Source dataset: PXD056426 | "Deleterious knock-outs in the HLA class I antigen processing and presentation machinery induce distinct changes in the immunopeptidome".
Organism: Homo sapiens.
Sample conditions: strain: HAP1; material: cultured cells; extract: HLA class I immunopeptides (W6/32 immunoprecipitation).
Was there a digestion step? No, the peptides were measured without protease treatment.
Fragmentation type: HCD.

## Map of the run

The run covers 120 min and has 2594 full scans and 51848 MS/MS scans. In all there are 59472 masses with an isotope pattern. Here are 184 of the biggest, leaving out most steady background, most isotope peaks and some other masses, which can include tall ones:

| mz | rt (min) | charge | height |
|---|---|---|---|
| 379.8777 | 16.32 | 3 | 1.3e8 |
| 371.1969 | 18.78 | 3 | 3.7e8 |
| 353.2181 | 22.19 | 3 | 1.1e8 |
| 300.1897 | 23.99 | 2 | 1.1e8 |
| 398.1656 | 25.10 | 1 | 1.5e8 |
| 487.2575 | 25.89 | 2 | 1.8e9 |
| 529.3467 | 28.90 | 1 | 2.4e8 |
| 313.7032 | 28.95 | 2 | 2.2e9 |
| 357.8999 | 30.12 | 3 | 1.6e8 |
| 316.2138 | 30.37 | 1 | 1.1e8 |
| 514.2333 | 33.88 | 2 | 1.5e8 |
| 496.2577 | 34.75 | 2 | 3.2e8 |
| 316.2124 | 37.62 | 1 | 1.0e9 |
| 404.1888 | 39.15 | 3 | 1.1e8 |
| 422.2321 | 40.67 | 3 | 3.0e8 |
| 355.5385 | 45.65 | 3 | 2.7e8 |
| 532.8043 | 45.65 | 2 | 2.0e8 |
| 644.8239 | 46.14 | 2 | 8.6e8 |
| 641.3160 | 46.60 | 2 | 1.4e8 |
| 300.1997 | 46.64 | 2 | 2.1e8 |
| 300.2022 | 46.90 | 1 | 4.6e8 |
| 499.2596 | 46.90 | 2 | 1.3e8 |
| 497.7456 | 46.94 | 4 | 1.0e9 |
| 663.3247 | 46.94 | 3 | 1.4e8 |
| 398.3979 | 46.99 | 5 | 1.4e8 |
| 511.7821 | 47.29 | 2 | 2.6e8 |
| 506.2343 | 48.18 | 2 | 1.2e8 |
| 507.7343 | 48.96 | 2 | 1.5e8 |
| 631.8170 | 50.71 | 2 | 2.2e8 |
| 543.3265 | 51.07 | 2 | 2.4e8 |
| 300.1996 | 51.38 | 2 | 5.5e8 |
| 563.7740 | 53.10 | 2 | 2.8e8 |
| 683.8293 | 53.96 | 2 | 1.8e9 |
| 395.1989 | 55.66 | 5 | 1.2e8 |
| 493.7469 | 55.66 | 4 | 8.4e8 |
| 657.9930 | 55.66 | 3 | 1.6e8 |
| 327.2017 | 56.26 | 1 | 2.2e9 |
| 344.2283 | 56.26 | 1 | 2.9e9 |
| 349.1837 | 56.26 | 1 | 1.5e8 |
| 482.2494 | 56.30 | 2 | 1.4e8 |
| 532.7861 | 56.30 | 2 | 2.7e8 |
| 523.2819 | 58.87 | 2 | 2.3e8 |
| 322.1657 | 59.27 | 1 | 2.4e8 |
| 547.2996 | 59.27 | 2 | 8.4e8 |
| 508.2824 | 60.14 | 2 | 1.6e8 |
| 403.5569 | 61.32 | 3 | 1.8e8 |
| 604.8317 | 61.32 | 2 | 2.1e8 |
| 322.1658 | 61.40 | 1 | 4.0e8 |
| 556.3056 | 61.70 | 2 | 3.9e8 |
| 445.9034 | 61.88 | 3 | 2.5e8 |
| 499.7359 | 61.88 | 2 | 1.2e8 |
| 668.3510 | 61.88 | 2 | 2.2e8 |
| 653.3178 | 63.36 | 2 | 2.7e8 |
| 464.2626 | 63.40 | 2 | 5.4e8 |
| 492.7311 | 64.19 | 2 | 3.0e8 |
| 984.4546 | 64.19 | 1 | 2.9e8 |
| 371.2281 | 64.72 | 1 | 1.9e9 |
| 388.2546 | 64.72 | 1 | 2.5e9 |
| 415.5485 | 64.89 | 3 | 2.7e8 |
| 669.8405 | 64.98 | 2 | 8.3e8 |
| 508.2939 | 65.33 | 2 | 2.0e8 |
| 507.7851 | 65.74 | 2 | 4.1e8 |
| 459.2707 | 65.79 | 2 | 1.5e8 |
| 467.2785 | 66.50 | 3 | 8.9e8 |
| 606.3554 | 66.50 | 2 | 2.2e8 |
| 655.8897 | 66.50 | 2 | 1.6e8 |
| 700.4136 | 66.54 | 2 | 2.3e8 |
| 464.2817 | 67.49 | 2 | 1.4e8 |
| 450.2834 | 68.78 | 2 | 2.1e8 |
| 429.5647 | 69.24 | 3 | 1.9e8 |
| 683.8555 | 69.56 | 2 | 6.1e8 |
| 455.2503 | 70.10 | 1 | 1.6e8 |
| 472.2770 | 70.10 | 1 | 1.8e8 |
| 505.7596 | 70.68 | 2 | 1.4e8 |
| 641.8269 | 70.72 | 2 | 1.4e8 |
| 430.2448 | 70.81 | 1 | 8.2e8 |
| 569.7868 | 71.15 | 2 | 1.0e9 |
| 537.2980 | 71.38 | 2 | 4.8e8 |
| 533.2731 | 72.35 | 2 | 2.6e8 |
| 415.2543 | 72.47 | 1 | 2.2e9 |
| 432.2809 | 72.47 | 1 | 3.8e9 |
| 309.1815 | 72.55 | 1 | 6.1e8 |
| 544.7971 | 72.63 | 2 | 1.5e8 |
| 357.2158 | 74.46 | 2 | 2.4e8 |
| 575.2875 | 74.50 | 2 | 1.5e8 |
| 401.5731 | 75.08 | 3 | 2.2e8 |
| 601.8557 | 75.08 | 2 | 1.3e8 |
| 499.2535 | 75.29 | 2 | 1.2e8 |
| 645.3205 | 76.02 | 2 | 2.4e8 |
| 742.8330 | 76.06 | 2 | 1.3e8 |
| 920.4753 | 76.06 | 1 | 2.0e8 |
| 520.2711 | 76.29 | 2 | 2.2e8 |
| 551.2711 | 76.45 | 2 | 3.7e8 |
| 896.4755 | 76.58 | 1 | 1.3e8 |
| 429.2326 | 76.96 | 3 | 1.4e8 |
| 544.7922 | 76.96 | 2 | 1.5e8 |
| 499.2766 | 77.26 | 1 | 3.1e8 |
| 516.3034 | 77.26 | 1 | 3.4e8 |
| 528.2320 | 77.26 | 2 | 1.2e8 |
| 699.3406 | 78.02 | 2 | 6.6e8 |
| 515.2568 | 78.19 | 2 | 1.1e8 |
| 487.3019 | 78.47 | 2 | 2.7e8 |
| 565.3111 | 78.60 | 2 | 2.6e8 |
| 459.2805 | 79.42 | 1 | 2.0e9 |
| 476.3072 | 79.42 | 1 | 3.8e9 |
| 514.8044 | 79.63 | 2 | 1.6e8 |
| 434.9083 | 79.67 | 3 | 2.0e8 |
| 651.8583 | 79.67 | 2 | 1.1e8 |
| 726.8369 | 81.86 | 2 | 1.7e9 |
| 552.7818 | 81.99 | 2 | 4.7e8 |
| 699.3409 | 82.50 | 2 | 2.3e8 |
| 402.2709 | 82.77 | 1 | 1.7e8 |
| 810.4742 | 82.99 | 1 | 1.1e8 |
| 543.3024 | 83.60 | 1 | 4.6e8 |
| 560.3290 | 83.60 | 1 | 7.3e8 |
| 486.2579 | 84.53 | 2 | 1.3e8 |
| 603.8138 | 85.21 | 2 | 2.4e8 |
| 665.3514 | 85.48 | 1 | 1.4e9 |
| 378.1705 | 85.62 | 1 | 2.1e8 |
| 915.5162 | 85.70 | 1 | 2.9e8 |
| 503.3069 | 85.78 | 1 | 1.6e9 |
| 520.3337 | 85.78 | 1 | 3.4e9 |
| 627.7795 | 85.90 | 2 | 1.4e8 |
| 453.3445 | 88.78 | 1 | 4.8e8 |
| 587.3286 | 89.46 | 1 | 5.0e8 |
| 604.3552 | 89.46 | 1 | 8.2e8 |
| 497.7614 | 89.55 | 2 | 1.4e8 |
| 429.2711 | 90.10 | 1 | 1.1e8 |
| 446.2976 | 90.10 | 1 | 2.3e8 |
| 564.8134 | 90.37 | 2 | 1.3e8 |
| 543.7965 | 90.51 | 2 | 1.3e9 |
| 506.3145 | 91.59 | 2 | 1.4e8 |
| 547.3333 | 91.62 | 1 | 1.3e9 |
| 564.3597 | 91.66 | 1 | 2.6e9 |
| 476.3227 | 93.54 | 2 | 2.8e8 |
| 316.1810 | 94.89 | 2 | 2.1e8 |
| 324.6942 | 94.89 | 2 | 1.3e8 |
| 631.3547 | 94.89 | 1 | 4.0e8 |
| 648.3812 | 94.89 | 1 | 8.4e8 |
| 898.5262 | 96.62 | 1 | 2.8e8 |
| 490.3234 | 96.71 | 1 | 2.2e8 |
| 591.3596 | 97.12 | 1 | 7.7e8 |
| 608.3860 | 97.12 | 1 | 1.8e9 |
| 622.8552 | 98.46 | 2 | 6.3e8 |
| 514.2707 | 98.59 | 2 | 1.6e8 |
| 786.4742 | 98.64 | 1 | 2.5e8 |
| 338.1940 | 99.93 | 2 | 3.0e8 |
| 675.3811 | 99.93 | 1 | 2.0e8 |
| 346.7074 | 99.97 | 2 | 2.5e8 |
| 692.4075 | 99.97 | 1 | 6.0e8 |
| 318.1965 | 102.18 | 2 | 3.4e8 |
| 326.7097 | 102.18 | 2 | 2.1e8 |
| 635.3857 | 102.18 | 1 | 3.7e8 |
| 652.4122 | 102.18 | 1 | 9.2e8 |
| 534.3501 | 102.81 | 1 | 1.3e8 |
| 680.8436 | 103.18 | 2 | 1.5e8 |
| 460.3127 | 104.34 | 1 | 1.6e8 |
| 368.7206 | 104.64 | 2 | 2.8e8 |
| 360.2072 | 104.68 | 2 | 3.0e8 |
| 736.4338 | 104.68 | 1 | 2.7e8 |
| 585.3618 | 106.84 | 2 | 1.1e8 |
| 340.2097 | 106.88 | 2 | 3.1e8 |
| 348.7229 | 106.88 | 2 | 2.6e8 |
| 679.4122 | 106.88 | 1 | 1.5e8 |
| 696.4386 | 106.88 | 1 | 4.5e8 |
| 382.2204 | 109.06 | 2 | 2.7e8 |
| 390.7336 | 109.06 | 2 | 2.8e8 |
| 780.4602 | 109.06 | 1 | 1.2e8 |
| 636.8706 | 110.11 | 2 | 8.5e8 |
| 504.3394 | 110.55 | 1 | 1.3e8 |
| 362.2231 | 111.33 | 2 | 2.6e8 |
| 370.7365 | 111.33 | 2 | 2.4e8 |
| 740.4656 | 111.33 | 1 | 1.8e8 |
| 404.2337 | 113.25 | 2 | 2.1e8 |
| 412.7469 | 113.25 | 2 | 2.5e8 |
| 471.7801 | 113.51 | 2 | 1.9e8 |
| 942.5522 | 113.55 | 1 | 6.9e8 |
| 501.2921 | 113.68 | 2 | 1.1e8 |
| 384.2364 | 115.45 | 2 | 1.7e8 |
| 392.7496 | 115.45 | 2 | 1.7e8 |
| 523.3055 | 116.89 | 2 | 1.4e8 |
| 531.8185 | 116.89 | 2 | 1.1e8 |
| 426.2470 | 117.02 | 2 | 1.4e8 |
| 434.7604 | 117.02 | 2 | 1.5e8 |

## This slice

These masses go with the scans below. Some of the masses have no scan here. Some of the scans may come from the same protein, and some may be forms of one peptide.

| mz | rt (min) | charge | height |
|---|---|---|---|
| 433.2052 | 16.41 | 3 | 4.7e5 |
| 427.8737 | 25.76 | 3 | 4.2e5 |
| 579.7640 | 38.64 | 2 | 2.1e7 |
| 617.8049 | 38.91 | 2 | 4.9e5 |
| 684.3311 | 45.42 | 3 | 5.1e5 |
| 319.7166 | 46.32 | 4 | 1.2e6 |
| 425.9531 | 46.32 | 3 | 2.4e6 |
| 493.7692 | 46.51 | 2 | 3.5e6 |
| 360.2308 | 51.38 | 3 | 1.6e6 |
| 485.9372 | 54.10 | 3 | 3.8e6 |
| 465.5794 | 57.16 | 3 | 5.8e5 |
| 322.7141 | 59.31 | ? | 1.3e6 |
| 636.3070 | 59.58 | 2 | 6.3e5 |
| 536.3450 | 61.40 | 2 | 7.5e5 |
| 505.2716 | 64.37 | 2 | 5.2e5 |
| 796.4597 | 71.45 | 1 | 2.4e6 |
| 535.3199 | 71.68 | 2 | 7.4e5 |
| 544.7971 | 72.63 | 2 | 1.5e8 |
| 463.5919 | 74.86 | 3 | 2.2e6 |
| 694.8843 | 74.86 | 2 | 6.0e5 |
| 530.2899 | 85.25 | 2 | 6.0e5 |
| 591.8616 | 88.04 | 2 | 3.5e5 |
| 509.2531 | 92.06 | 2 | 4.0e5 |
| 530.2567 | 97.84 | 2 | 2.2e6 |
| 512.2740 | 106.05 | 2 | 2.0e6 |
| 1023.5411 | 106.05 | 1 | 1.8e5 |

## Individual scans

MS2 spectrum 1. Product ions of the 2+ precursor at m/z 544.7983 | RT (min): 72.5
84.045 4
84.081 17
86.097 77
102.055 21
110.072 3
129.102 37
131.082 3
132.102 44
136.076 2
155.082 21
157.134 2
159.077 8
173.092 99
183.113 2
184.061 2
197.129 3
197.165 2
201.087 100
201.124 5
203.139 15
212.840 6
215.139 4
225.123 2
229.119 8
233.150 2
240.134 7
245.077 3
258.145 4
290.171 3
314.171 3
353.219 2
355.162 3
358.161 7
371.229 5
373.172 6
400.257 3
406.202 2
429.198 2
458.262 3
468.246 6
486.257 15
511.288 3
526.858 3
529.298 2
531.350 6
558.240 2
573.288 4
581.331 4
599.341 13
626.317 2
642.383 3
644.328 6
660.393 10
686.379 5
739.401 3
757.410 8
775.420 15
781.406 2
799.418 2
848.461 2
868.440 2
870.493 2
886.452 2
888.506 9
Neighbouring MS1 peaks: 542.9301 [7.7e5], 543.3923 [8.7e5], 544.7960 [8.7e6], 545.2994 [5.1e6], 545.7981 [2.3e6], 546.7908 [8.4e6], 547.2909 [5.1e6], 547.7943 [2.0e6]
Interpreted peaks: 84.045 (E-H2O immonium); 84.081 (K-NH3 immonium); 86.097 (L/I immonium); 102.055 (E immonium); 131.082 (int(SA-CO)); 132.102 (y1); 159.077 (int(SA)); 173.092 (a2); 183.113 (int(IS-H2O)); 201.087 (b2); 201.124 (int(IS)); 203.139 (y2); 229.119 (int(LD)); 240.134 (int(EK-H2O)); 245.077 (int(DE)); 258.145 (int(EK)); 290.171 (y3); 314.171 (b3); 353.219 (int(EKI-H2O)); 355.162 (int(DEK-H2O)); 358.161 (int(ELD)); 371.229 (int(EKI)); 373.172 (int(DEK)); 400.257 (int(KISA)); 429.198 (b4); 458.262 (int(EKIS)); 486.257 (int(LDEK)); 531.350 (y5); 558.240 (b5); 642.383 (y6-H2O); 660.393 (y6); 757.410 (y7-H2O); 775.420 (y7); 781.406 (b7-H2O); 799.418 (b7); 868.440 (b8-H2O); 870.493 (y8-H2O); 886.452 (b8); 888.506 (y8)
Putative IDs:
1. AELDEKISAL | 0.99
Source protein: MAP3K12-binding inhibitory protein 1 (MBIP, Q9NS73)

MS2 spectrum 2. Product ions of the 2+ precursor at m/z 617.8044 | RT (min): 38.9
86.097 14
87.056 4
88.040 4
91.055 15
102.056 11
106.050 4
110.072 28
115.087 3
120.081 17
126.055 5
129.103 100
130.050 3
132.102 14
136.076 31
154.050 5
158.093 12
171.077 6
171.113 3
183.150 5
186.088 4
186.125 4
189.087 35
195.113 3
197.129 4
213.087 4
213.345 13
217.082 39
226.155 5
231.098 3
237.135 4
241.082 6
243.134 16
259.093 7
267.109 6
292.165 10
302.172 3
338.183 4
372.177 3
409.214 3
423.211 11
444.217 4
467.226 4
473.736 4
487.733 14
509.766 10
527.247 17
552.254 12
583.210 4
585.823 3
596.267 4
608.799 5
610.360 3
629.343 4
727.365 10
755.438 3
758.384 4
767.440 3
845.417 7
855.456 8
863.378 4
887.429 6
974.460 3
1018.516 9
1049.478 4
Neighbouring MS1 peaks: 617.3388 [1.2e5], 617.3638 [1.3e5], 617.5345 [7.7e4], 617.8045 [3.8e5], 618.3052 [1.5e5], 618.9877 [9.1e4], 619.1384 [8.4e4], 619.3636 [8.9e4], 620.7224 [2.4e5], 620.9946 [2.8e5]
Interpreted peaks: 86.097 (L/I immonium); 102.056 (E immonium); 110.072 (H immonium); 132.102 (y1); 136.076 (Y immonium); 189.087 (a2); 217.082 (b2); 231.098 (int(EE-CO)); 237.135 (int(VH)); 241.082 (int(EE-H2O)); 243.134 (y2-H2O); 259.093 (int(EE)); 267.109 (int(HE)); 292.165 (int(YK)); 338.183 (int(TVH)); 372.177 (y3-H2O); 423.211 (b7²⁺); 467.226 (int(TVHE)); 487.733 (b8²⁺); 509.766 (y8²⁺); 527.247 (y4); 552.254 (b9²⁺); 608.799 (parent-H2O²⁺); 727.365 (y6); 845.417 (b7); 855.456 (y7); 974.460 (b8); 1018.516 (y8)
Putative IDs:
1. SEYKTVHEEL | 0.99
Source protein: Dedicator of cytokinesis protein 9 (DOCK9, Q9BZ29)

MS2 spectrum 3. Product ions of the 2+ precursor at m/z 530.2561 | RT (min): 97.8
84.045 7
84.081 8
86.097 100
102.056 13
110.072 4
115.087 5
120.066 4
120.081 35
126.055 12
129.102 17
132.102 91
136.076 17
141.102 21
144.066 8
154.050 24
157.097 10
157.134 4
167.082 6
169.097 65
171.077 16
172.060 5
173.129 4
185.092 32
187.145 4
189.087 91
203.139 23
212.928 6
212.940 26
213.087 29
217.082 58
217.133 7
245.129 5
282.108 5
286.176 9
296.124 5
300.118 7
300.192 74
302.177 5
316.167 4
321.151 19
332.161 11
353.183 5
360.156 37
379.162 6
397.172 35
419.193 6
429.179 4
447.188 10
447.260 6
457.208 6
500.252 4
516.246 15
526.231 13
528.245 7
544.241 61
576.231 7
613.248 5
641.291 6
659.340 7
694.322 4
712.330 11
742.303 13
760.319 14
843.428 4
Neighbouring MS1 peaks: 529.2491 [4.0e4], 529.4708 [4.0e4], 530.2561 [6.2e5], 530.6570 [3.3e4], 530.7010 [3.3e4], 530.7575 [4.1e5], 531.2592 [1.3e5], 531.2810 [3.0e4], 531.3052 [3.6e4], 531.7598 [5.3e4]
Interpreted peaks: 84.045 (E-H2O immonium); 86.097 (L/I immonium); 102.056 (E immonium); 120.081 (F immonium); 132.102 (y1); 141.102 (int(PA-CO)); 157.097 (int(PS-CO)); 167.082 (int(PS-H2O)); 169.097 (int(PA)); 185.092 (int(PS)); 189.087 (a2); 203.139 (y2); 213.087 (int(PD)); 217.082 (b2); 217.133 (int(FP-CO)); 245.129 (int(FP)); 282.108 (int(SPD-H2O)); 296.124 (b3-H2O); 300.118 (int(SPD)); 300.192 (y3); 316.167 (int(FPA)); 360.156 (int(PDF)); 397.172 (int(PSPD)); 447.188 (int(SPDF)); 447.260 (y4); 457.208 (int(PDFP)); 528.245 (int(PDFPA)); 544.241 (int(PSPDF)); 613.248 (b6); 641.291 (int(PSPDFP)); 659.340 (y6); 742.303 (b7-H2O); 760.319 (b7); 843.428 (y8)
Putative IDs:
1. SEPSPDFPAL | 0.99
Source protein: Phosphatidylinositol 3-kinase regulatory subunit beta (PIK3R2, O00459)

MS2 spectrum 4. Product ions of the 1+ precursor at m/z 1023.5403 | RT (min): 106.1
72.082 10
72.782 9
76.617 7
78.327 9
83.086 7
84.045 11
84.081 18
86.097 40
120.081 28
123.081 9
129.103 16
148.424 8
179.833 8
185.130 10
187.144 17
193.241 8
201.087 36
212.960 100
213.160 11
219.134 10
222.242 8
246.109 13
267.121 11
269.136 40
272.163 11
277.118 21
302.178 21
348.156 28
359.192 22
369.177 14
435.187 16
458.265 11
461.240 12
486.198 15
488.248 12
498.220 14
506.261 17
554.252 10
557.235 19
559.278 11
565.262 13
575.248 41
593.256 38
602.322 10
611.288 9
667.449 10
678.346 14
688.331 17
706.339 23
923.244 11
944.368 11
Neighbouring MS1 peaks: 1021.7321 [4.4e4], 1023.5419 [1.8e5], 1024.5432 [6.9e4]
Interpreted peaks: 72.082 (V immonium); 84.045 (E-H2O immonium); 86.097 (L/I immonium); 120.081 (F immonium); 201.087 (b2); 219.134 (y2); 246.109 (int(SSA)); 272.163 (int(SAL)); 348.156 (b3); 359.192 (int(SSAL)); 435.187 (b4); 565.262 (a6); 575.248 (b6-H2O); 593.256 (b6); 678.346 (a7); 688.331 (b7-H2O); 706.339 (b7)
Putative IDs:
1. AEFSSALVSI | 0.99
Source protein: Vacuolar protein sorting-associated protein 52 homolog (VPS52, Q8N1B4)

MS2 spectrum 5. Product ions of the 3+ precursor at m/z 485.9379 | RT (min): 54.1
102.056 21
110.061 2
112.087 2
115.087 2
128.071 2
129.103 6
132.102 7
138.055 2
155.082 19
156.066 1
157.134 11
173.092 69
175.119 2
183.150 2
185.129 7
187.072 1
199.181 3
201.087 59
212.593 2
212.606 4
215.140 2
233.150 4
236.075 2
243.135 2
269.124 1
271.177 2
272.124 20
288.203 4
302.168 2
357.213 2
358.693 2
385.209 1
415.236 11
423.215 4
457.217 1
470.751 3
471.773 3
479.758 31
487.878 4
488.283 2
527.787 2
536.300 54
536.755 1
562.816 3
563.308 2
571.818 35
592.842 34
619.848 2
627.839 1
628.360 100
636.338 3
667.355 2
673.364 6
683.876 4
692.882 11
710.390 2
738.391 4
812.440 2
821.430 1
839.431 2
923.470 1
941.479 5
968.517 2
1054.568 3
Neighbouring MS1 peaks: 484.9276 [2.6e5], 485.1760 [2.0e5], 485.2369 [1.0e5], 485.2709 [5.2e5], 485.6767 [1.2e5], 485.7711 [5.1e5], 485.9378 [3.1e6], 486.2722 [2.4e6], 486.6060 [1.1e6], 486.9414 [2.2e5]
Interpreted peaks: 102.056 (E immonium); 112.087 (R-NH3 immonium); 132.102 (y1); 157.134 (int(AL-CO)); 173.092 (a2); 185.129 (int(AL)); 201.087 (b2); 215.140 (int(IE-CO)); 243.135 (int(IE)); 271.177 (y2-NH3); 272.124 (b3); 288.203 (y2); 357.213 (a4); 385.209 (b4); 415.236 (y7²⁺); 470.751 (y8-H2O²⁺); 479.758 (y8²⁺); 488.283 (y4); 527.787 (y9-NH3²⁺); 536.300 (y9²⁺); 592.842 (y10²⁺); 619.848 (y11-NH3²⁺); 628.360 (y11²⁺); 673.364 (y6); 683.876 (y12-H2O²⁺); 692.882 (y12²⁺); 812.440 (y7-NH3); 941.479 (y8-NH3); 968.517 (b9); 1054.568 (y9-NH3)
Putative IDs:
1. AEALIERGQAERL | 0.99
Source protein: Vacuolar protein sorting-associated protein 52 homolog (VPS52, Q8N1B4)

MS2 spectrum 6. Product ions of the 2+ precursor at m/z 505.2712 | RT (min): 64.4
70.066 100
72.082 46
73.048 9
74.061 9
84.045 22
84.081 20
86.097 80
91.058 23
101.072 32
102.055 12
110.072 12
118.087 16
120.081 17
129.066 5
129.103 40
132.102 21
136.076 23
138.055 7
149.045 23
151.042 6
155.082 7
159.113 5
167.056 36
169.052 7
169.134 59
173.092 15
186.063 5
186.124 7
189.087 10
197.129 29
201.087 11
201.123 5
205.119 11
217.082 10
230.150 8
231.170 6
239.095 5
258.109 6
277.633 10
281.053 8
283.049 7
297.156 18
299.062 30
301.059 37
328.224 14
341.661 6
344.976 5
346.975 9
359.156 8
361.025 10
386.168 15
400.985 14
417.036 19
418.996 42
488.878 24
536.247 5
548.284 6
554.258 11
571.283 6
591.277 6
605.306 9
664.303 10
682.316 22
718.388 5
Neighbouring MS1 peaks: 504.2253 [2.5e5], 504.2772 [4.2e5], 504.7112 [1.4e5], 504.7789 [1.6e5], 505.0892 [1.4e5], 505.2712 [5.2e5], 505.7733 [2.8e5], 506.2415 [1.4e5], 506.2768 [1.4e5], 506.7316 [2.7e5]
Interpreted peaks: 70.066 (P immonium); 72.082 (V immonium); 84.045 (E-H2O immonium); 86.097 (L/I immonium); 101.072 (a1); 102.055 (E immonium); 132.102 (y1); 231.170 (y2); 258.109 (b2); 297.156 (int(QPA)); 328.224 (y3); 386.168 (b3); 536.247 (b5-H2O); 554.258 (b5); 664.303 (b6-H2O); 682.316 (b6)
Putative IDs:
1. QEQPAQPVL | 0.99
Source protein: Chromodomain-helicase-DNA-binding protein 8 (CHD8, Q9HCK8)

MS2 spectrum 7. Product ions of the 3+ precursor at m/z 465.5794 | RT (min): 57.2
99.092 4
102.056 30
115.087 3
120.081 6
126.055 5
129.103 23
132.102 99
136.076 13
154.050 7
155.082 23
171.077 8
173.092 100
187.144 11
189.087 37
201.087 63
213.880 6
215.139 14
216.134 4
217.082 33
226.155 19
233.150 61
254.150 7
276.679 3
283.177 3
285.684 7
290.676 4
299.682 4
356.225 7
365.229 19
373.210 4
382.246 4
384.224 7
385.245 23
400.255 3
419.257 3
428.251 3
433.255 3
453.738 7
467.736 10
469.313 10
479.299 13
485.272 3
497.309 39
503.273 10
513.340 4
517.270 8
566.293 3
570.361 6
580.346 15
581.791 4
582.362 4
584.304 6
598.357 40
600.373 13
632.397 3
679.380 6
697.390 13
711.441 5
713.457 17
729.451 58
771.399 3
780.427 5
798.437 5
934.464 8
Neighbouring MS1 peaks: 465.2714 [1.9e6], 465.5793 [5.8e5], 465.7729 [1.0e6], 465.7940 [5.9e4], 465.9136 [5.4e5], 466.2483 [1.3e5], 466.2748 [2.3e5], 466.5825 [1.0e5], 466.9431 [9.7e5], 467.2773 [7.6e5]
Interpreted peaks: 102.056 (E immonium); 132.102 (y1); 136.076 (Y immonium); 215.139 (y2-H2O); 233.150 (y2); 467.736 (b7²⁺); 517.270 (b8²⁺); 581.791 (b9²⁺); 771.399 (b6); 934.464 (b7)
Putative IDs:
1. KEIRDEYVETL | 0.99
Source protein: Vacuolar protein sorting-associated protein 52 homolog (VPS52, Q8N1B4)

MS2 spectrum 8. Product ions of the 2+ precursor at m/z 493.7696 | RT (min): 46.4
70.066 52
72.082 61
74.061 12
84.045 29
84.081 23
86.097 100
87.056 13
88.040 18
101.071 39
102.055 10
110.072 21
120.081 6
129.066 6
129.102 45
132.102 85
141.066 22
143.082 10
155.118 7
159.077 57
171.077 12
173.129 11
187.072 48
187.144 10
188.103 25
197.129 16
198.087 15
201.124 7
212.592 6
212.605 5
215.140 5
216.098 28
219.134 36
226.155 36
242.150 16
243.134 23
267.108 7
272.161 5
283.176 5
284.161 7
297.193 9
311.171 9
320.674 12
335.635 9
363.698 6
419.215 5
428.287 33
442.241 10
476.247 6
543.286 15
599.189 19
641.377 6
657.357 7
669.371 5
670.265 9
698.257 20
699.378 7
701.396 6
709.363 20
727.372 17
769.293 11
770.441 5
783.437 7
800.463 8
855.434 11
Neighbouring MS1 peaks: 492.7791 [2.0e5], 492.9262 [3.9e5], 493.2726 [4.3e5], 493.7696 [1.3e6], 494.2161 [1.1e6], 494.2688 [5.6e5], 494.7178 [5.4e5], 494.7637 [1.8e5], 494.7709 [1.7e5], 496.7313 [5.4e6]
Interpreted peaks: 70.066 (P immonium); 72.082 (V immonium); 74.061 (T immonium); 84.045 (E-H2O immonium); 86.097 (L/I immonium); 101.071 (Q immonium); 102.055 (E immonium); 132.102 (y1); 159.077 (a2); 187.072 (b2); 188.103 (int(SQ-CO)); 198.087 (int(SQ-H2O)); 216.098 (int(SQ)); 242.150 (y2-H2O); 243.134 (y2-NH3); 320.674 (b6²⁺); 419.215 (b8-H2O²⁺); 442.241 (b4); 543.286 (b5); 699.378 (a7); 701.396 (y6); 709.363 (b7-H2O); 727.372 (b7); 783.437 (y7-NH3); 800.463 (y7); 855.434 (b8)
Putative IDs:
1. GEVRTPSQL | 0.99
Source protein: Vacuolar protein sorting-associated protein 26B (VPS26B, Q4G0F5)

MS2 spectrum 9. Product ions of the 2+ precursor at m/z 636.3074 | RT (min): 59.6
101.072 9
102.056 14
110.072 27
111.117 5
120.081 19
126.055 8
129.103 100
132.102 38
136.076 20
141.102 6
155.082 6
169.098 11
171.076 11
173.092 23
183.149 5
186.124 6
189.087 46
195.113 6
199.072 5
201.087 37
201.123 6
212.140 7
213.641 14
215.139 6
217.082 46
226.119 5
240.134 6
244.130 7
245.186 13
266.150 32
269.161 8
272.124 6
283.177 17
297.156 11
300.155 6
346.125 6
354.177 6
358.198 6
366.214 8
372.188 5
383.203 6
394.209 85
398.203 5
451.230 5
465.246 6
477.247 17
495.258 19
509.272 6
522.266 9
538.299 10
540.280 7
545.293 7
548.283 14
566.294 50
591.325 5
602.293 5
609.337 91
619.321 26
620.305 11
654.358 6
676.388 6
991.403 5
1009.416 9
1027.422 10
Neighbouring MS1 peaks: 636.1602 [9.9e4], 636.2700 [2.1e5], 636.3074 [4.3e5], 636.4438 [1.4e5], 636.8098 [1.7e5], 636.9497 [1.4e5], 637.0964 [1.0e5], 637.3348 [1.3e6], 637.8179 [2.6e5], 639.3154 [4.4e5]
Interpreted peaks: 102.056 (E immonium); 132.102 (y1); 136.076 (Y immonium); 189.087 (a2); 199.072 (b2-H2O); 217.082 (b2); 245.186 (y2); 346.125 (b3); 676.388 (y6); 1009.416 (b9-H2O); 1027.422 (b9)
Putative IDs:
1. SEESYKDSTLI | 0.99
Source protein: 14-3-3 protein zeta/delta (YWHAZ, P63104) (or a close relative)

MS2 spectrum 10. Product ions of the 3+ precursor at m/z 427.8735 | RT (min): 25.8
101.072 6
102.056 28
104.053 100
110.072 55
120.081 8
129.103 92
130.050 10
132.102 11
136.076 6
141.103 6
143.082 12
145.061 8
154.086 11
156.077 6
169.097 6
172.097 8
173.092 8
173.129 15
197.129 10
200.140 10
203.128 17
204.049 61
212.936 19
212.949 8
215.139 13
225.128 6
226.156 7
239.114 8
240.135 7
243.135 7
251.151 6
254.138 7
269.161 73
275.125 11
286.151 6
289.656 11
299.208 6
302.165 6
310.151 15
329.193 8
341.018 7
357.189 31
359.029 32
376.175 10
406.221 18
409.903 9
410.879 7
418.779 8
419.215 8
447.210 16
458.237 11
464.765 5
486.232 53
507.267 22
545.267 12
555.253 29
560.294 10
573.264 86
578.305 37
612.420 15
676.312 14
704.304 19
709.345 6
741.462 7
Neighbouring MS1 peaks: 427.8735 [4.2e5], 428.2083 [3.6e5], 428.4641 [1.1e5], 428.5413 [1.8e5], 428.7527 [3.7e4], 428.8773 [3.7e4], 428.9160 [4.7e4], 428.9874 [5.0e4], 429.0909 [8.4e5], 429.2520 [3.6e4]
Interpreted peaks: 102.056 (E immonium); 104.053 (M immonium); 110.072 (H immonium); 132.102 (y1); 173.092 (int(AT)); 239.114 (int(TH)); 251.151 (y2-H2O); 254.138 (y4²⁺); 269.161 (y2); 275.125 (int(HH)); 286.151 (b2); 289.656 (y5²⁺); 310.151 (int(ATH)); 329.193 (a3); 357.189 (b3); 376.175 (int(THH)); 406.221 (y3); 447.210 (int(ATHH)); 458.237 (a4); 486.232 (b4); 507.267 (y4); 545.267 (a5); 555.253 (b5-H2O); 560.294 (y5-H2O); 573.264 (b5); 578.305 (y5); 676.312 (a6); 704.304 (b6); 709.345 (y6)
Putative IDs:
1. REAESMATHHL | 0.99
Source protein: MAP3K12-binding inhibitory protein 1 (MBIP, Q9NS73)

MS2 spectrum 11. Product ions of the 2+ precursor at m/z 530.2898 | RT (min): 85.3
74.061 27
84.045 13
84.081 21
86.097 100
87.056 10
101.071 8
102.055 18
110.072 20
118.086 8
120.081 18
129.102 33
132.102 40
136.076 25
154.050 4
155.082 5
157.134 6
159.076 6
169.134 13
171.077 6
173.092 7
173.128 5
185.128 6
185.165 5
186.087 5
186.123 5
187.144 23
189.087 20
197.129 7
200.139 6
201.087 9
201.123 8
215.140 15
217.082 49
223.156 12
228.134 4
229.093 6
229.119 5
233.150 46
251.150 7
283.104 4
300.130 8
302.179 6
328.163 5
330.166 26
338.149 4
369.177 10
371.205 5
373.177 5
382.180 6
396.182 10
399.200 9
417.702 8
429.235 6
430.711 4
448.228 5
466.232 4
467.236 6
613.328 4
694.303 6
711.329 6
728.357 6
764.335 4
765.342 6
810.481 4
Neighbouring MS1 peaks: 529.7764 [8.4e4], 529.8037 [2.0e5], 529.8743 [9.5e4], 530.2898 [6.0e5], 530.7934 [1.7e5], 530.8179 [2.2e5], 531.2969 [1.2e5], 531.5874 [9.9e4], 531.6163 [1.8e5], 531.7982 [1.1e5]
Interpreted peaks: 74.061 (T immonium); 84.045 (E-H2O immonium); 86.097 (L/I immonium); 87.056 (N immonium); 102.055 (E immonium); 132.102 (y1); 173.128 (int(VT-CO)); 186.087 (int(AN)); 189.087 (a2); 201.123 (int(VT)); 215.140 (y2-H2O); 217.082 (b2); 229.093 (int(NN)); 233.150 (y2); 300.130 (int(ANN)); 328.163 (int(NNV)); 330.166 (b3); 399.200 (int(VANN)); 429.235 (b4); 613.328 (y6-H2O); 711.329 (b7-NH3); 728.357 (b7)
Putative IDs:
1. SELVANNVTL | 0.99
Source protein: Lamina-associated polypeptide 2, isoforms beta/gamma (TMPO, P42167)

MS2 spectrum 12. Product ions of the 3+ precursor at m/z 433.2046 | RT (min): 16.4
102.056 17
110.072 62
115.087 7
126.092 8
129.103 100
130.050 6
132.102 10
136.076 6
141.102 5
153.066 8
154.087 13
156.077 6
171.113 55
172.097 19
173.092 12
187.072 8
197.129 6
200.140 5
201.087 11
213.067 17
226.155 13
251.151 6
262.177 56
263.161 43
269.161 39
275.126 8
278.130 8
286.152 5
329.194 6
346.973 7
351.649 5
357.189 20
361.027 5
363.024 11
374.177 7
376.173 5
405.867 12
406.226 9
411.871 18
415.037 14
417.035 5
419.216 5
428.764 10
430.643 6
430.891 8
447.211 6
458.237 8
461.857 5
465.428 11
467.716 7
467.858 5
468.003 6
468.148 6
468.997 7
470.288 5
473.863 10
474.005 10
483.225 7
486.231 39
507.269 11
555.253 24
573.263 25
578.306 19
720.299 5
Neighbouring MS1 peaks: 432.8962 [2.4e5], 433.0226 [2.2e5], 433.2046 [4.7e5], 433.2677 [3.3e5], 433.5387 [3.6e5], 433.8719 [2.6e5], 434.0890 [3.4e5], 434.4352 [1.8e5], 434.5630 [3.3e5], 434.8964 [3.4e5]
Relative to scan 10, the neutral mass is about 15.99 Da heavier. The peaks in common include that scan's b2, b3, b4, b5, y1, y2, y4 and y5. Moved by the same mass: scan 10's b6 to 720.299.
Interpreted peaks: 102.056 (E immonium); 110.072 (H immonium); 132.102 (y1); 251.151 (y2-H2O); 269.161 (y2); 278.130 (b5-H2O²⁺); 286.152 (b2); 329.194 (a3); 351.649 (b6-H2O²⁺); 357.189 (b3); 376.173 (int(THH)); 411.871 (parent-CH4SO³⁺); 447.211 (int(ATHH)); 458.237 (a4); 486.231 (b4); 507.269 (y4); 555.253 (b5-H2O); 573.263 (b5); 578.306 (y5); 720.299 (b6)
Putative IDs:
1. REAESM[Oxidation]ATHHL | 0.99
Source protein: MAP3K12-binding inhibitory protein 1 (MBIP, Q9NS73)

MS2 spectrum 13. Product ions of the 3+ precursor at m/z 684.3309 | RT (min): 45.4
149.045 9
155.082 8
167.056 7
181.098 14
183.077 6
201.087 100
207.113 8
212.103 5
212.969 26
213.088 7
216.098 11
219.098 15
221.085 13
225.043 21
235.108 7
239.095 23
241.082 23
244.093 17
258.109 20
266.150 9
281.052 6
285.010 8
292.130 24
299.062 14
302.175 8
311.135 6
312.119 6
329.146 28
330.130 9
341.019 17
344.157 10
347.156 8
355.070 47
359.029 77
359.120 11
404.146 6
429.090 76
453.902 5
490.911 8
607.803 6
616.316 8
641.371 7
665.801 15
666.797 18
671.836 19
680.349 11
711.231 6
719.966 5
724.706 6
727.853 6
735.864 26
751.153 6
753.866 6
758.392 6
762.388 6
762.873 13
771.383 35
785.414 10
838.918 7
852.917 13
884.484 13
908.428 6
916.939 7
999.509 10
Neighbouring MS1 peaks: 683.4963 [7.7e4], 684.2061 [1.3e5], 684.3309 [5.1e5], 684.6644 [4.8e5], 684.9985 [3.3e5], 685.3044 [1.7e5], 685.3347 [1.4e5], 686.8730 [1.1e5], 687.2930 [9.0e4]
Interpreted peaks: 201.087 (y2-H2O); 216.098 (a3); 219.098 (y2); 235.108 (b5-H2O²⁺); 244.093 (b3); 329.146 (y3-H2O); 330.130 (y3-NH3); 344.157 (int(QSQ)); 347.156 (y3); 359.120 (b4); 607.803 (b12²⁺); 671.836 (b13²⁺); 735.864 (b14²⁺); 762.873 (b15-NH3²⁺); 771.383 (b15²⁺); 785.414 (b8); 852.917 (b16²⁺); 884.484 (b9); 908.428 (b17-NH3²⁺); 916.939 (b17²⁺); 999.509 (b10)
Putative IDs:
1. AGDDKKGIVDQSQQAYQEA | 0.99
Source protein: 14-3-3 protein zeta/delta (YWHAZ, P63104)

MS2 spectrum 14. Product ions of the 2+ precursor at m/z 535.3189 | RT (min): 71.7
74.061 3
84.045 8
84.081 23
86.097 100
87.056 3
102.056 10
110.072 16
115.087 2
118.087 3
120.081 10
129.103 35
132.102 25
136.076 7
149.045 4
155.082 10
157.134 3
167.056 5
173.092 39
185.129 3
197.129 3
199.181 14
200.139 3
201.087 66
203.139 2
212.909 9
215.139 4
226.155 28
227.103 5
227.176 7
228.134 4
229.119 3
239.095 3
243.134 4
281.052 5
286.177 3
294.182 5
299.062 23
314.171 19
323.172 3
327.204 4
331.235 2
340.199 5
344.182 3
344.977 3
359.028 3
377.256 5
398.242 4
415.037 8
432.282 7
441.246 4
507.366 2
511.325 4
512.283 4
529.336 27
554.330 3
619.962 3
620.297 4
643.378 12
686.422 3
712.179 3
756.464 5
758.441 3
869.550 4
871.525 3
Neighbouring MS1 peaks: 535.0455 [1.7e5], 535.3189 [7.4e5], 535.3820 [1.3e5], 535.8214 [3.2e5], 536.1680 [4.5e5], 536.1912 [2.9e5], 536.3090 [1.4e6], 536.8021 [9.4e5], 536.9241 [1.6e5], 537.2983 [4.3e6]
Interpreted peaks: 74.061 (T immonium); 84.045 (E-H2O immonium); 84.081 (K-NH3 immonium); 86.097 (L/I immonium); 87.056 (N immonium); 102.056 (E immonium); 132.102 (y1); 173.092 (a2); 185.129 (y2-H2O); 199.181 (int(II-CO)); 200.139 (int(IN-CO)); 201.087 (b2); 203.139 (y2); 215.139 (int(EI-CO)); 226.155 (int(PK)); 227.176 (int(II)); 228.134 (int(IN)); 243.134 (int(EI)); 286.177 (a3); 314.171 (b3); 327.204 (int(PKT)); 340.199 (int(NPK)); 398.242 (int(PKTA)); 432.282 (y4); 441.246 (int(NPKT)); 511.325 (y5-H2O); 529.336 (y5); 643.378 (y6); 756.464 (y7); 869.550 (y8)
Putative IDs:
1. AEIINPKTAL | 0.99
Source protein: Zinc finger protein 638 (ZNF638, Q14966)

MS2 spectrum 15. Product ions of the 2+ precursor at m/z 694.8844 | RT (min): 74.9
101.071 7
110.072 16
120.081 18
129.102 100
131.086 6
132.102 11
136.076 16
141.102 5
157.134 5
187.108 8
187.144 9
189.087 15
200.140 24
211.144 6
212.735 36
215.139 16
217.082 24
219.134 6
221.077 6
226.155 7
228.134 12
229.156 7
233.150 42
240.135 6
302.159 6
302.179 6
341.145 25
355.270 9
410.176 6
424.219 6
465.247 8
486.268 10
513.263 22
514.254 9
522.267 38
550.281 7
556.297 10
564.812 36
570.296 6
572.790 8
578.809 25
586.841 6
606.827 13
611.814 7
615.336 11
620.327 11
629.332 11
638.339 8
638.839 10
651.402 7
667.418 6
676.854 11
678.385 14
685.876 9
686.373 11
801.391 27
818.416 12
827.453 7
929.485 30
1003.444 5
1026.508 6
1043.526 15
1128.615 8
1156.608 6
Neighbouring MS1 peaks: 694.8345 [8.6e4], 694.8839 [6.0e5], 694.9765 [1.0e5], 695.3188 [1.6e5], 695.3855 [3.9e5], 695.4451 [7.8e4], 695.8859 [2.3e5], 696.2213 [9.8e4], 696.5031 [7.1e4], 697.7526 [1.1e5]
Interpreted peaks: 132.102 (y1); 189.087 (a2); 215.139 (y2-H2O); 217.082 (b2); 233.150 (y2); 465.247 (b7²⁺); 486.268 (b4); 513.263 (b8-H2O²⁺); 522.267 (b8²⁺); 570.296 (b9-NH3²⁺); 578.809 (b9²⁺); 586.841 (y9²⁺); 620.327 (b10-H2O²⁺); 629.332 (b10²⁺); 685.876 (parent-H2O²⁺); 686.373 (parent-NH3²⁺); 801.391 (b6); 929.485 (b7); 1026.508 (b8-NH3); 1043.526 (b8); 1128.615 (a9); 1156.608 (b9)
Putative IDs:
1. SEIRWEKNITL | 0.99
Source protein: Single-stranded DNA-binding protein 2 (SSBP2, P81877) (or a close relative)

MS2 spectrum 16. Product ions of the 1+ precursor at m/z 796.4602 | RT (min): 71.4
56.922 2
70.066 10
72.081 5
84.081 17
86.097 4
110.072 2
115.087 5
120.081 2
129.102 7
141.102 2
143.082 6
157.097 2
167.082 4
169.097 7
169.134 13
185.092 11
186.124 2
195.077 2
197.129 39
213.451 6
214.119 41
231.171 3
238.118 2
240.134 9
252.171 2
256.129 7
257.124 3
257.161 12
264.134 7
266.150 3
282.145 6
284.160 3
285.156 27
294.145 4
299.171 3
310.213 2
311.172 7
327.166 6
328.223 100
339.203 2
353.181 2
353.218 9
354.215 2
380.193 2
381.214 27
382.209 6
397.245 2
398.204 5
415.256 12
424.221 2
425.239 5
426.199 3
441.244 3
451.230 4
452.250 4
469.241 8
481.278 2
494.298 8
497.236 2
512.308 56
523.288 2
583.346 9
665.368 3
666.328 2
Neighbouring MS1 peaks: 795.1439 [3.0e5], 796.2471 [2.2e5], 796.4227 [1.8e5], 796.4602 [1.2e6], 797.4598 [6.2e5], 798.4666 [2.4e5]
Interpreted peaks: 70.066 (P immonium); 72.081 (V immonium); 86.097 (L/I immonium); 115.087 (a2); 141.102 (int(AP-CO)); 143.082 (b2); 157.097 (int(PS-CO)); 167.082 (int(PS-H2O)); 169.097 (int(AP)); 169.134 (int(PV-CO)); 185.092 (int(PS)); 186.124 (a3); 197.129 (int(PV)); 214.119 (b3); 231.171 (y2); 238.118 (int(APS-H2O)); 240.134 (int(AAP)); 256.129 (int(APS)); 257.161 (a4); 264.134 (int(PSP-H2O)); 266.150 (int(SPV-H2O)); 282.145 (int(PSP)); 284.160 (int(SPV)); 285.156 (b4); 310.213 (y3-H2O); 311.172 (int(AAAP)); 327.166 (int(AAPS)); 328.223 (y3); 353.181 (int(APSP)); 354.215 (a5); 381.214 (int(PSPV)); 382.209 (b5); 397.245 (y4-H2O); 415.256 (y4); 441.244 (a6); 451.230 (b6-H2O); 469.241 (b6); 494.298 (y5-H2O); 512.308 (y5); 583.346 (y6); 665.368 (b8)
Putative IDs:
1. AAAAPSPVL | 0.99
Source protein: Single-stranded DNA-binding protein 2 (SSBP2, P81877) (or a close relative)

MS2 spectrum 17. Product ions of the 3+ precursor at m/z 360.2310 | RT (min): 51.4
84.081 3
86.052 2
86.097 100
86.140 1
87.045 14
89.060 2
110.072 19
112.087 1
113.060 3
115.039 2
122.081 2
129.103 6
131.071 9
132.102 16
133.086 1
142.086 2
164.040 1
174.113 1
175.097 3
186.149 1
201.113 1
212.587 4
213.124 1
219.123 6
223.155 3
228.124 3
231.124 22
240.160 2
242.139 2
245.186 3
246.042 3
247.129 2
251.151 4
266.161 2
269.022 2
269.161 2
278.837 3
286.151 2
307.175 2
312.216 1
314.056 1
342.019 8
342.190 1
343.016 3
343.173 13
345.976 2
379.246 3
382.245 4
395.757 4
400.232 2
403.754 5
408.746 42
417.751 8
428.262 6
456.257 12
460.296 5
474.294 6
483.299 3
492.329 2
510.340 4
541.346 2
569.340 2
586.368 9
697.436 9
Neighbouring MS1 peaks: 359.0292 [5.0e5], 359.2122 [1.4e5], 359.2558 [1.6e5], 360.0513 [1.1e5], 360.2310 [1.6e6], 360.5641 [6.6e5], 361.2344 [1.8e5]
Interpreted peaks: 84.081 (K-NH3 immonium); 86.097 (L/I immonium); 110.072 (H immonium); 112.087 (R-NH3 immonium); 132.102 (y1); 223.155 (int(HI-CO)); 245.186 (y2); 251.151 (int(HI)); 266.161 (int(KH)); 286.151 (b2); 312.216 (y5²⁺); 343.173 (b3); 379.246 (int(IKH)); 382.245 (y3); 408.746 (b7-H2O²⁺); 417.751 (b7²⁺); 428.262 (a4); 456.257 (b4); 474.294 (b8²⁺); 492.329 (y4-H2O); 510.340 (y4); 541.346 (a5); 569.340 (b5); 697.436 (b6)
Putative IDs:
1. REGLIKHIL | 0.99
Source protein: Inositol polyphosphate 5-phosphatase OCRL (OCRL, Q01968)

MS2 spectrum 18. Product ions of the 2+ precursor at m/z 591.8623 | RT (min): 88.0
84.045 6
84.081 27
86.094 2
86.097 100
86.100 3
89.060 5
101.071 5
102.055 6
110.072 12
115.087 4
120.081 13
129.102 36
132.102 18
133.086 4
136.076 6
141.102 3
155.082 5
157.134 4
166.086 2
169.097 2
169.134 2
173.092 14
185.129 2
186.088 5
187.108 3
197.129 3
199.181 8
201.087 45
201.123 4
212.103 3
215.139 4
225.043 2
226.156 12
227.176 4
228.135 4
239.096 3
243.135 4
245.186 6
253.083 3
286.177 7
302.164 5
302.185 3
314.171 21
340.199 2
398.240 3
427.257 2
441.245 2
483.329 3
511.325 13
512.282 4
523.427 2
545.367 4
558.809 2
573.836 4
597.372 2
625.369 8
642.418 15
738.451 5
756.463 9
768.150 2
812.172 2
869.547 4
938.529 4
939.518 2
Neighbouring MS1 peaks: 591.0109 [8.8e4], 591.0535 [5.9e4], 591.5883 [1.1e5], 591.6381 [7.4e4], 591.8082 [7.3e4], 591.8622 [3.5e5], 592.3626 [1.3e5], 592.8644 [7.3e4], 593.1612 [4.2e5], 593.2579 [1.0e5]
Against scan 14, the neutral mass is about 113.09 Da heavier. The peaks in common include scan 14's b2, b3 and y1. Shifted by that mass: that scan's y4 to 545.367 (y5 here), y5 to 642.418 (y6 here), y6 to 756.463 (y7 here), y7 to 869.547 (y8 here).
Interpreted peaks: 84.045 (E-H2O immonium); 84.081 (K-NH3 immonium); 86.097 (L/I immonium); 102.055 (E immonium); 132.102 (y1); 157.134 (int(AL-CO)); 173.092 (a2); 185.129 (int(AL)); 201.087 (b2); 212.103 (int(NP)); 215.139 (int(EI-CO)); 226.156 (int(PK)); 227.176 (y2-H2O); 228.135 (int(IN)); 243.135 (int(EI)); 245.186 (y2); 286.177 (a3); 314.171 (b3); 340.199 (int(NPK)); 398.240 (int(PKTA)); 427.257 (b4); 441.245 (int(NPKT)); 511.325 (int(PKTAL)); 545.367 (y5); 642.418 (y6); 738.451 (y7-H2O); 756.463 (y7); 869.547 (y8); 938.529 (b9)
Putative IDs:
1. AEIINPKTALL | 0.99
Source protein: Zinc finger protein 638 (ZNF638, Q14966)

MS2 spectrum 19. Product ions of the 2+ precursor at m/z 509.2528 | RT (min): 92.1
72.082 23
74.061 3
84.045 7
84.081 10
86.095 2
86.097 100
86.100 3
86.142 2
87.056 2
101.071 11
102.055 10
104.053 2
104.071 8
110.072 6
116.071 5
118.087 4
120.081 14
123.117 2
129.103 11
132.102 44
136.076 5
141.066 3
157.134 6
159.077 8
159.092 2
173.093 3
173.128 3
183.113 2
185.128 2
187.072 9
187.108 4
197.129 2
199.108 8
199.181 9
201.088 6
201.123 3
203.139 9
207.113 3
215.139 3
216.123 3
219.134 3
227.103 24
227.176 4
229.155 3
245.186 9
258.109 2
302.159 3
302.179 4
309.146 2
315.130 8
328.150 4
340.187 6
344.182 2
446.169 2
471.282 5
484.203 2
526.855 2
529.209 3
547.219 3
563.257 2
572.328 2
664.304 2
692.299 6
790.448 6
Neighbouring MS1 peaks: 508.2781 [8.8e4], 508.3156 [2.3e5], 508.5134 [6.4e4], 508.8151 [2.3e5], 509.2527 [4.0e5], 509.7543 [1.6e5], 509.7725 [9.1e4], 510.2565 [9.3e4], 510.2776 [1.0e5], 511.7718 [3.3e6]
Interpreted peaks: 74.061 (T immonium); 84.045 (E-H2O immonium); 86.097 (L/I immonium); 101.071 (Q immonium); 102.055 (E immonium); 104.053 (M immonium); 132.102 (y1); 159.077 (a2); 187.072 (b2); 199.108 (int(TP)); 227.103 (int(PE)); 227.176 (y2-H2O); 245.186 (y2); 258.109 (int(EQ)); 315.130 (b3); 328.150 (int(TPE)); 340.187 (int(PEL)); 446.169 (b4); 471.282 (y4); 529.209 (b5-H2O); 547.219 (b5); 572.328 (y5)
Putative IDs:
1. GEQMTPELL | 0.99
Source protein: Chromodomain-helicase-DNA-binding protein 8 (CHD8, Q9HCK8)

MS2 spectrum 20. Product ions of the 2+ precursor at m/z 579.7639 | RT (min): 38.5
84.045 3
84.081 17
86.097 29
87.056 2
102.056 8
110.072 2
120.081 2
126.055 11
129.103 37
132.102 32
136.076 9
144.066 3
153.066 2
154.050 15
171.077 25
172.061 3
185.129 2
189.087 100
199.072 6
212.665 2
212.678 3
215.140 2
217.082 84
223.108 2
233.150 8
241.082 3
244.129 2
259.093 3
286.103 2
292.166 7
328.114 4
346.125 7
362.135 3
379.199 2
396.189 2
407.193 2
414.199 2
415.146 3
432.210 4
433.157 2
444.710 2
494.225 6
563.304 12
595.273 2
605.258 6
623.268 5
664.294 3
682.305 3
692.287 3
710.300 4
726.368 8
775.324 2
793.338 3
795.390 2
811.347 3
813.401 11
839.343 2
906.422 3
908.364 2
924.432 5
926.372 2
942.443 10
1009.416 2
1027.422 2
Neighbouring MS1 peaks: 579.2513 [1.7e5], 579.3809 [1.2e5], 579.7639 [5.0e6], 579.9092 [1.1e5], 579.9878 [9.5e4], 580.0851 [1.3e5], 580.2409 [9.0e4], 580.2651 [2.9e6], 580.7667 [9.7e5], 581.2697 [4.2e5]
Compared with scan 9, this peptide measures about 113.09 Da lighter. Recurring here: scan 9's b2, b3, b9 and y1. Moved by the same mass: scan 9's y6 to 563.304 (y5 here).
Interpreted peaks: 84.045 (E-H2O immonium); 84.081 (K-NH3 immonium); 86.097 (L/I immonium); 102.056 (E immonium); 132.102 (y1); 136.076 (Y immonium); 189.087 (a2); 199.072 (b2-H2O); 215.140 (y2-H2O); 217.082 (b2); 233.150 (y2); 241.082 (int(EE-H2O)); 244.129 (int(KD)); 259.093 (int(EE)); 292.166 (int(YK)); 328.114 (b3-H2O); 346.125 (b3); 379.199 (int(SYK)); 407.193 (int(YKD)); 415.146 (b4-H2O); 432.210 (int(KDST)); 433.157 (b4); 494.225 (int(SYKD)); 563.304 (y5); 726.368 (y6); 795.390 (y7-H2O); 811.347 (a7); 813.401 (y7); 839.343 (b7); 908.364 (b8-H2O); 924.432 (y8-H2O); 926.372 (b8); 942.443 (y8); 1009.416 (b9-H2O); 1027.422 (b9)
Putative IDs:
1. SEESYKDSTL | 0.99
Source protein: 14-3-3 protein zeta/delta (YWHAZ, P63104) (or a close relative)

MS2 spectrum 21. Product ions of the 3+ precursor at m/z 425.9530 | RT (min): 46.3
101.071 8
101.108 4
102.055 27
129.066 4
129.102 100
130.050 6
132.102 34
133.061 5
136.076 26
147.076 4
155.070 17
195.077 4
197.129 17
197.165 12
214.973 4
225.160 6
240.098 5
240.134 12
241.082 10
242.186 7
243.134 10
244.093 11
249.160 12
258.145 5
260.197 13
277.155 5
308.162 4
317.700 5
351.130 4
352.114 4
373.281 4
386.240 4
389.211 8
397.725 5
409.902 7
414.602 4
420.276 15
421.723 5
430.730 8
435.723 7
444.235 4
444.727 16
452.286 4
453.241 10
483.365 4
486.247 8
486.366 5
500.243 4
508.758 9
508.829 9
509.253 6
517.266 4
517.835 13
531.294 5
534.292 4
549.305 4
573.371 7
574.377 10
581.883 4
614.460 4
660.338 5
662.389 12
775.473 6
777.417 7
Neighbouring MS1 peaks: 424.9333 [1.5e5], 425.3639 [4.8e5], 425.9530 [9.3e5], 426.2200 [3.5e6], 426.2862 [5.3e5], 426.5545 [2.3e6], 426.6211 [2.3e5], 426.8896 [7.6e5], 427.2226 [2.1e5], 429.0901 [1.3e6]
Interpreted peaks: 101.108 (a1); 102.055 (E immonium); 132.102 (y1); 136.076 (Y immonium); 225.160 (b2-NH3); 242.186 (b2); 260.197 (y2); 373.281 (y3); 386.240 (int(EKK)); 420.276 (parent-NH3³⁺); 452.286 (b7²⁺); 483.365 (int(KKLL)); 486.366 (y4); 508.829 (b8²⁺); 517.266 (b4-NH3); 517.835 (y8²⁺); 534.292 (b4); 549.305 (int(YEKK)); 574.377 (y9²⁺); 614.460 (y5); 662.389 (b5)
Putative IDs:
1. KLYEKKLLKL | 0.99
Source protein: Lamina-associated polypeptide 2, isoforms beta/gamma (TMPO, P42167)

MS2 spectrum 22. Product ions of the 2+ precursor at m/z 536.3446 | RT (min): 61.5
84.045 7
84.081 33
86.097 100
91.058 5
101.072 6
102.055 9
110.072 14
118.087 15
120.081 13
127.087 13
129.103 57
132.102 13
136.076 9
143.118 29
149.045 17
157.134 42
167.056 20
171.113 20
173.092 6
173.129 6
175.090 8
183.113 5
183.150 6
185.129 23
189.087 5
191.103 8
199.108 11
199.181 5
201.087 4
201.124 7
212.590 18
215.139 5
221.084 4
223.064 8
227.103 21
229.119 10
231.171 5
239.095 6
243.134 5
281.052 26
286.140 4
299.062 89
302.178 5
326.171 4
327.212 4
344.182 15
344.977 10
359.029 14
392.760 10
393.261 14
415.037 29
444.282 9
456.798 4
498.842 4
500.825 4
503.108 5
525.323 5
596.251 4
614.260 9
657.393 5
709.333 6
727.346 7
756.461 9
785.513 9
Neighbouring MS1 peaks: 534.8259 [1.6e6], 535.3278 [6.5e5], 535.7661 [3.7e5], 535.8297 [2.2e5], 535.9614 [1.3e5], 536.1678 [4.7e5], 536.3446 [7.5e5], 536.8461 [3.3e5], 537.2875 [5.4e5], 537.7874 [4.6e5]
Interpreted peaks: 84.081 (K-NH3 immonium); 86.097 (L/I immonium); 132.102 (y1); 157.134 (a2); 185.129 (b2); 231.171 (y2); 444.282 (y8²⁺); 500.825 (y9²⁺)
Putative IDs:
1. ALADTKKIVL | 0.55
Source protein: Anaphase-promoting complex subunit 4 (ANAPC4, Q9UJX5), if the peptide is right

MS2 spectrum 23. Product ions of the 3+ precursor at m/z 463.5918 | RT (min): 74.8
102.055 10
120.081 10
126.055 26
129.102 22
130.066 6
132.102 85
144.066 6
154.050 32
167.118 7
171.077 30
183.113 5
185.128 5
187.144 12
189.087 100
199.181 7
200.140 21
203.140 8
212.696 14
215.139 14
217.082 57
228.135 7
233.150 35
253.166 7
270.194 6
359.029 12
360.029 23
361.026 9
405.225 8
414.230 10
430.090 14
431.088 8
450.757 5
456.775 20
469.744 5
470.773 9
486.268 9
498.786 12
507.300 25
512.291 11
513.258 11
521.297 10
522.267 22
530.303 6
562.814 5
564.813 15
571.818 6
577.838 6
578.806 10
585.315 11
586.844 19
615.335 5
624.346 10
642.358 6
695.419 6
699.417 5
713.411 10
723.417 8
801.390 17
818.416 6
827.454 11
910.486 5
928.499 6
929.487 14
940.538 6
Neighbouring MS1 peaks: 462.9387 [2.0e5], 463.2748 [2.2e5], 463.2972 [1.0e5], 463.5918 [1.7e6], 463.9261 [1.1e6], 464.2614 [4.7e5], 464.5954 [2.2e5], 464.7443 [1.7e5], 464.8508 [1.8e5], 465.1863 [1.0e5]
The same neutral mass as scan 15, at another charge and at about the same time. Shared peaks include that scan's b4, b6, b7, b8²⁺, b9²⁺, y1, y2 and y9²⁺.
Interpreted peaks: 102.055 (E immonium); 132.102 (y1); 189.087 (a2); 200.140 (int(NI-CO)); 215.139 (y2-H2O); 217.082 (b2); 228.135 (int(NI)); 233.150 (y2); 270.194 (int(IR)); 486.268 (b4); 513.258 (b8-H2O²⁺); 521.297 (y8-H2O²⁺); 522.267 (b8²⁺); 530.303 (y8²⁺); 577.838 (y9-H2O²⁺); 578.806 (b9²⁺); 585.315 (int(EIRW)); 586.844 (y9²⁺); 642.358 (y10-H2O²⁺); 801.390 (b6); 929.487 (b7)
Putative IDs:
1. SEIRWEKNITL | 0.99
Source protein: Single-stranded DNA-binding protein 2 (SSBP2, P81877) (or a close relative)

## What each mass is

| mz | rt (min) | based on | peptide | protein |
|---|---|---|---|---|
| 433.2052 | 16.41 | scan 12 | REAESM[Oxidation]ATHHL | MBIP |
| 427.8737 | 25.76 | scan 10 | REAESMATHHL | MBIP |
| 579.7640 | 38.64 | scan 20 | SEESYKDSTL | YWHAZ (or a close relative) |
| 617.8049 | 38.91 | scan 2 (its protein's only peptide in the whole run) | SEYKTVHEEL | DOCK9 (rests on one peptide) |
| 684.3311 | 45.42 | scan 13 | AGDDKKGIVDQSQQAYQEA | YWHAZ |
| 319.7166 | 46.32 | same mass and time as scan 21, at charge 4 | KLYEKKLLKL | TMPO |
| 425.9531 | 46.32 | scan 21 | KLYEKKLLKL | TMPO |
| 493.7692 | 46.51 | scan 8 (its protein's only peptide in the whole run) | GEVRTPSQL | VPS26B (rests on one peptide) |
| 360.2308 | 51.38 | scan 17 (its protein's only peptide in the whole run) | REGLIKHIL | OCRL (rests on one peptide) |
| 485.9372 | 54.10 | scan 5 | AEALIERGQAERL | VPS52 |
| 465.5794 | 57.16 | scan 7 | KEIRDEYVETL | VPS52 |
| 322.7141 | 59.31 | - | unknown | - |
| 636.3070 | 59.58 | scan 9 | SEESYKDSTLI | YWHAZ (or a close relative) |
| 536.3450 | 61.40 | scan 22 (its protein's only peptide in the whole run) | ALADTKKIVL (uncertain) | ANAPC4, if the peptide is right (rests on one peptide) |
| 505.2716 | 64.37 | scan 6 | QEQPAQPVL | CHD8 |
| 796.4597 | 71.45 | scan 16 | AAAAPSPVL | SSBP2 (or a close relative) |
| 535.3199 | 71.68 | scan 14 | AEIINPKTAL | ZNF638 |
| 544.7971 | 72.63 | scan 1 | AELDEKISAL | MBIP |
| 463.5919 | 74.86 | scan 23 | SEIRWEKNITL | SSBP2 (or a close relative) |
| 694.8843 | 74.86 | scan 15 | SEIRWEKNITL | SSBP2 (or a close relative) |
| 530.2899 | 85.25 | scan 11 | SELVANNVTL | TMPO |
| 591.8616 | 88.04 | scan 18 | AEIINPKTALL | ZNF638 |
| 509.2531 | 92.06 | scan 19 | GEQMTPELL | CHD8 |
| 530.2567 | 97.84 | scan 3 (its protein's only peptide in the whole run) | SEPSPDFPAL | PIK3R2 (rests on one peptide) |
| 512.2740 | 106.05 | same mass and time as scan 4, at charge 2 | AEFSSALVSI | VPS52 |
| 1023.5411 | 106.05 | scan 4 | AEFSSALVSI | VPS52 |

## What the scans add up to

- Scans 1, 10 and 12: 2 peptides of MAP3K12-binding inhibitory protein 1 (MBIP, Q9NS73). These scans cover residues 315-324 and 333-343 of its 344 residues.
- Scans 4, 5 and 7: 3 peptides of Vacuolar protein sorting-associated protein 52 homolog (VPS52, Q8N1B4). These scans cover residues 282-292, 514-523 and 619-631 of its 723 residues.
- Scans 6 and 19: 2 peptides of Chromodomain-helicase-DNA-binding protein 8 (CHD8, Q9HCK8). These scans cover residues 102-110 and 2135-2143 of its 2581 residues.
- Scans 9, 13 and 20: 3 peptides of 14-3-3 protein zeta/delta (YWHAZ, P63104). These scans cover residues 134-152 and 207-217 of its 245 residues. 2 of the peptides could also come from a close relative.
- Scans 11 and 21: 2 peptides of Lamina-associated polypeptide 2, isoforms beta/gamma (TMPO, P42167). These scans cover residues 18-27 and 140-149 of its 454 residues.
- Scans 14 and 18: 2 peptides of Zinc finger protein 638 (ZNF638, Q14966). These scans cover residues 1214-1224 of its 1978 residues.
- Scans 15, 16 and 23: 2 peptides of Single-stranded DNA-binding protein 2 (SSBP2, P81877). These scans cover residues 44-54 and 96-104 of its 361 residues. Each could also come from a close relative.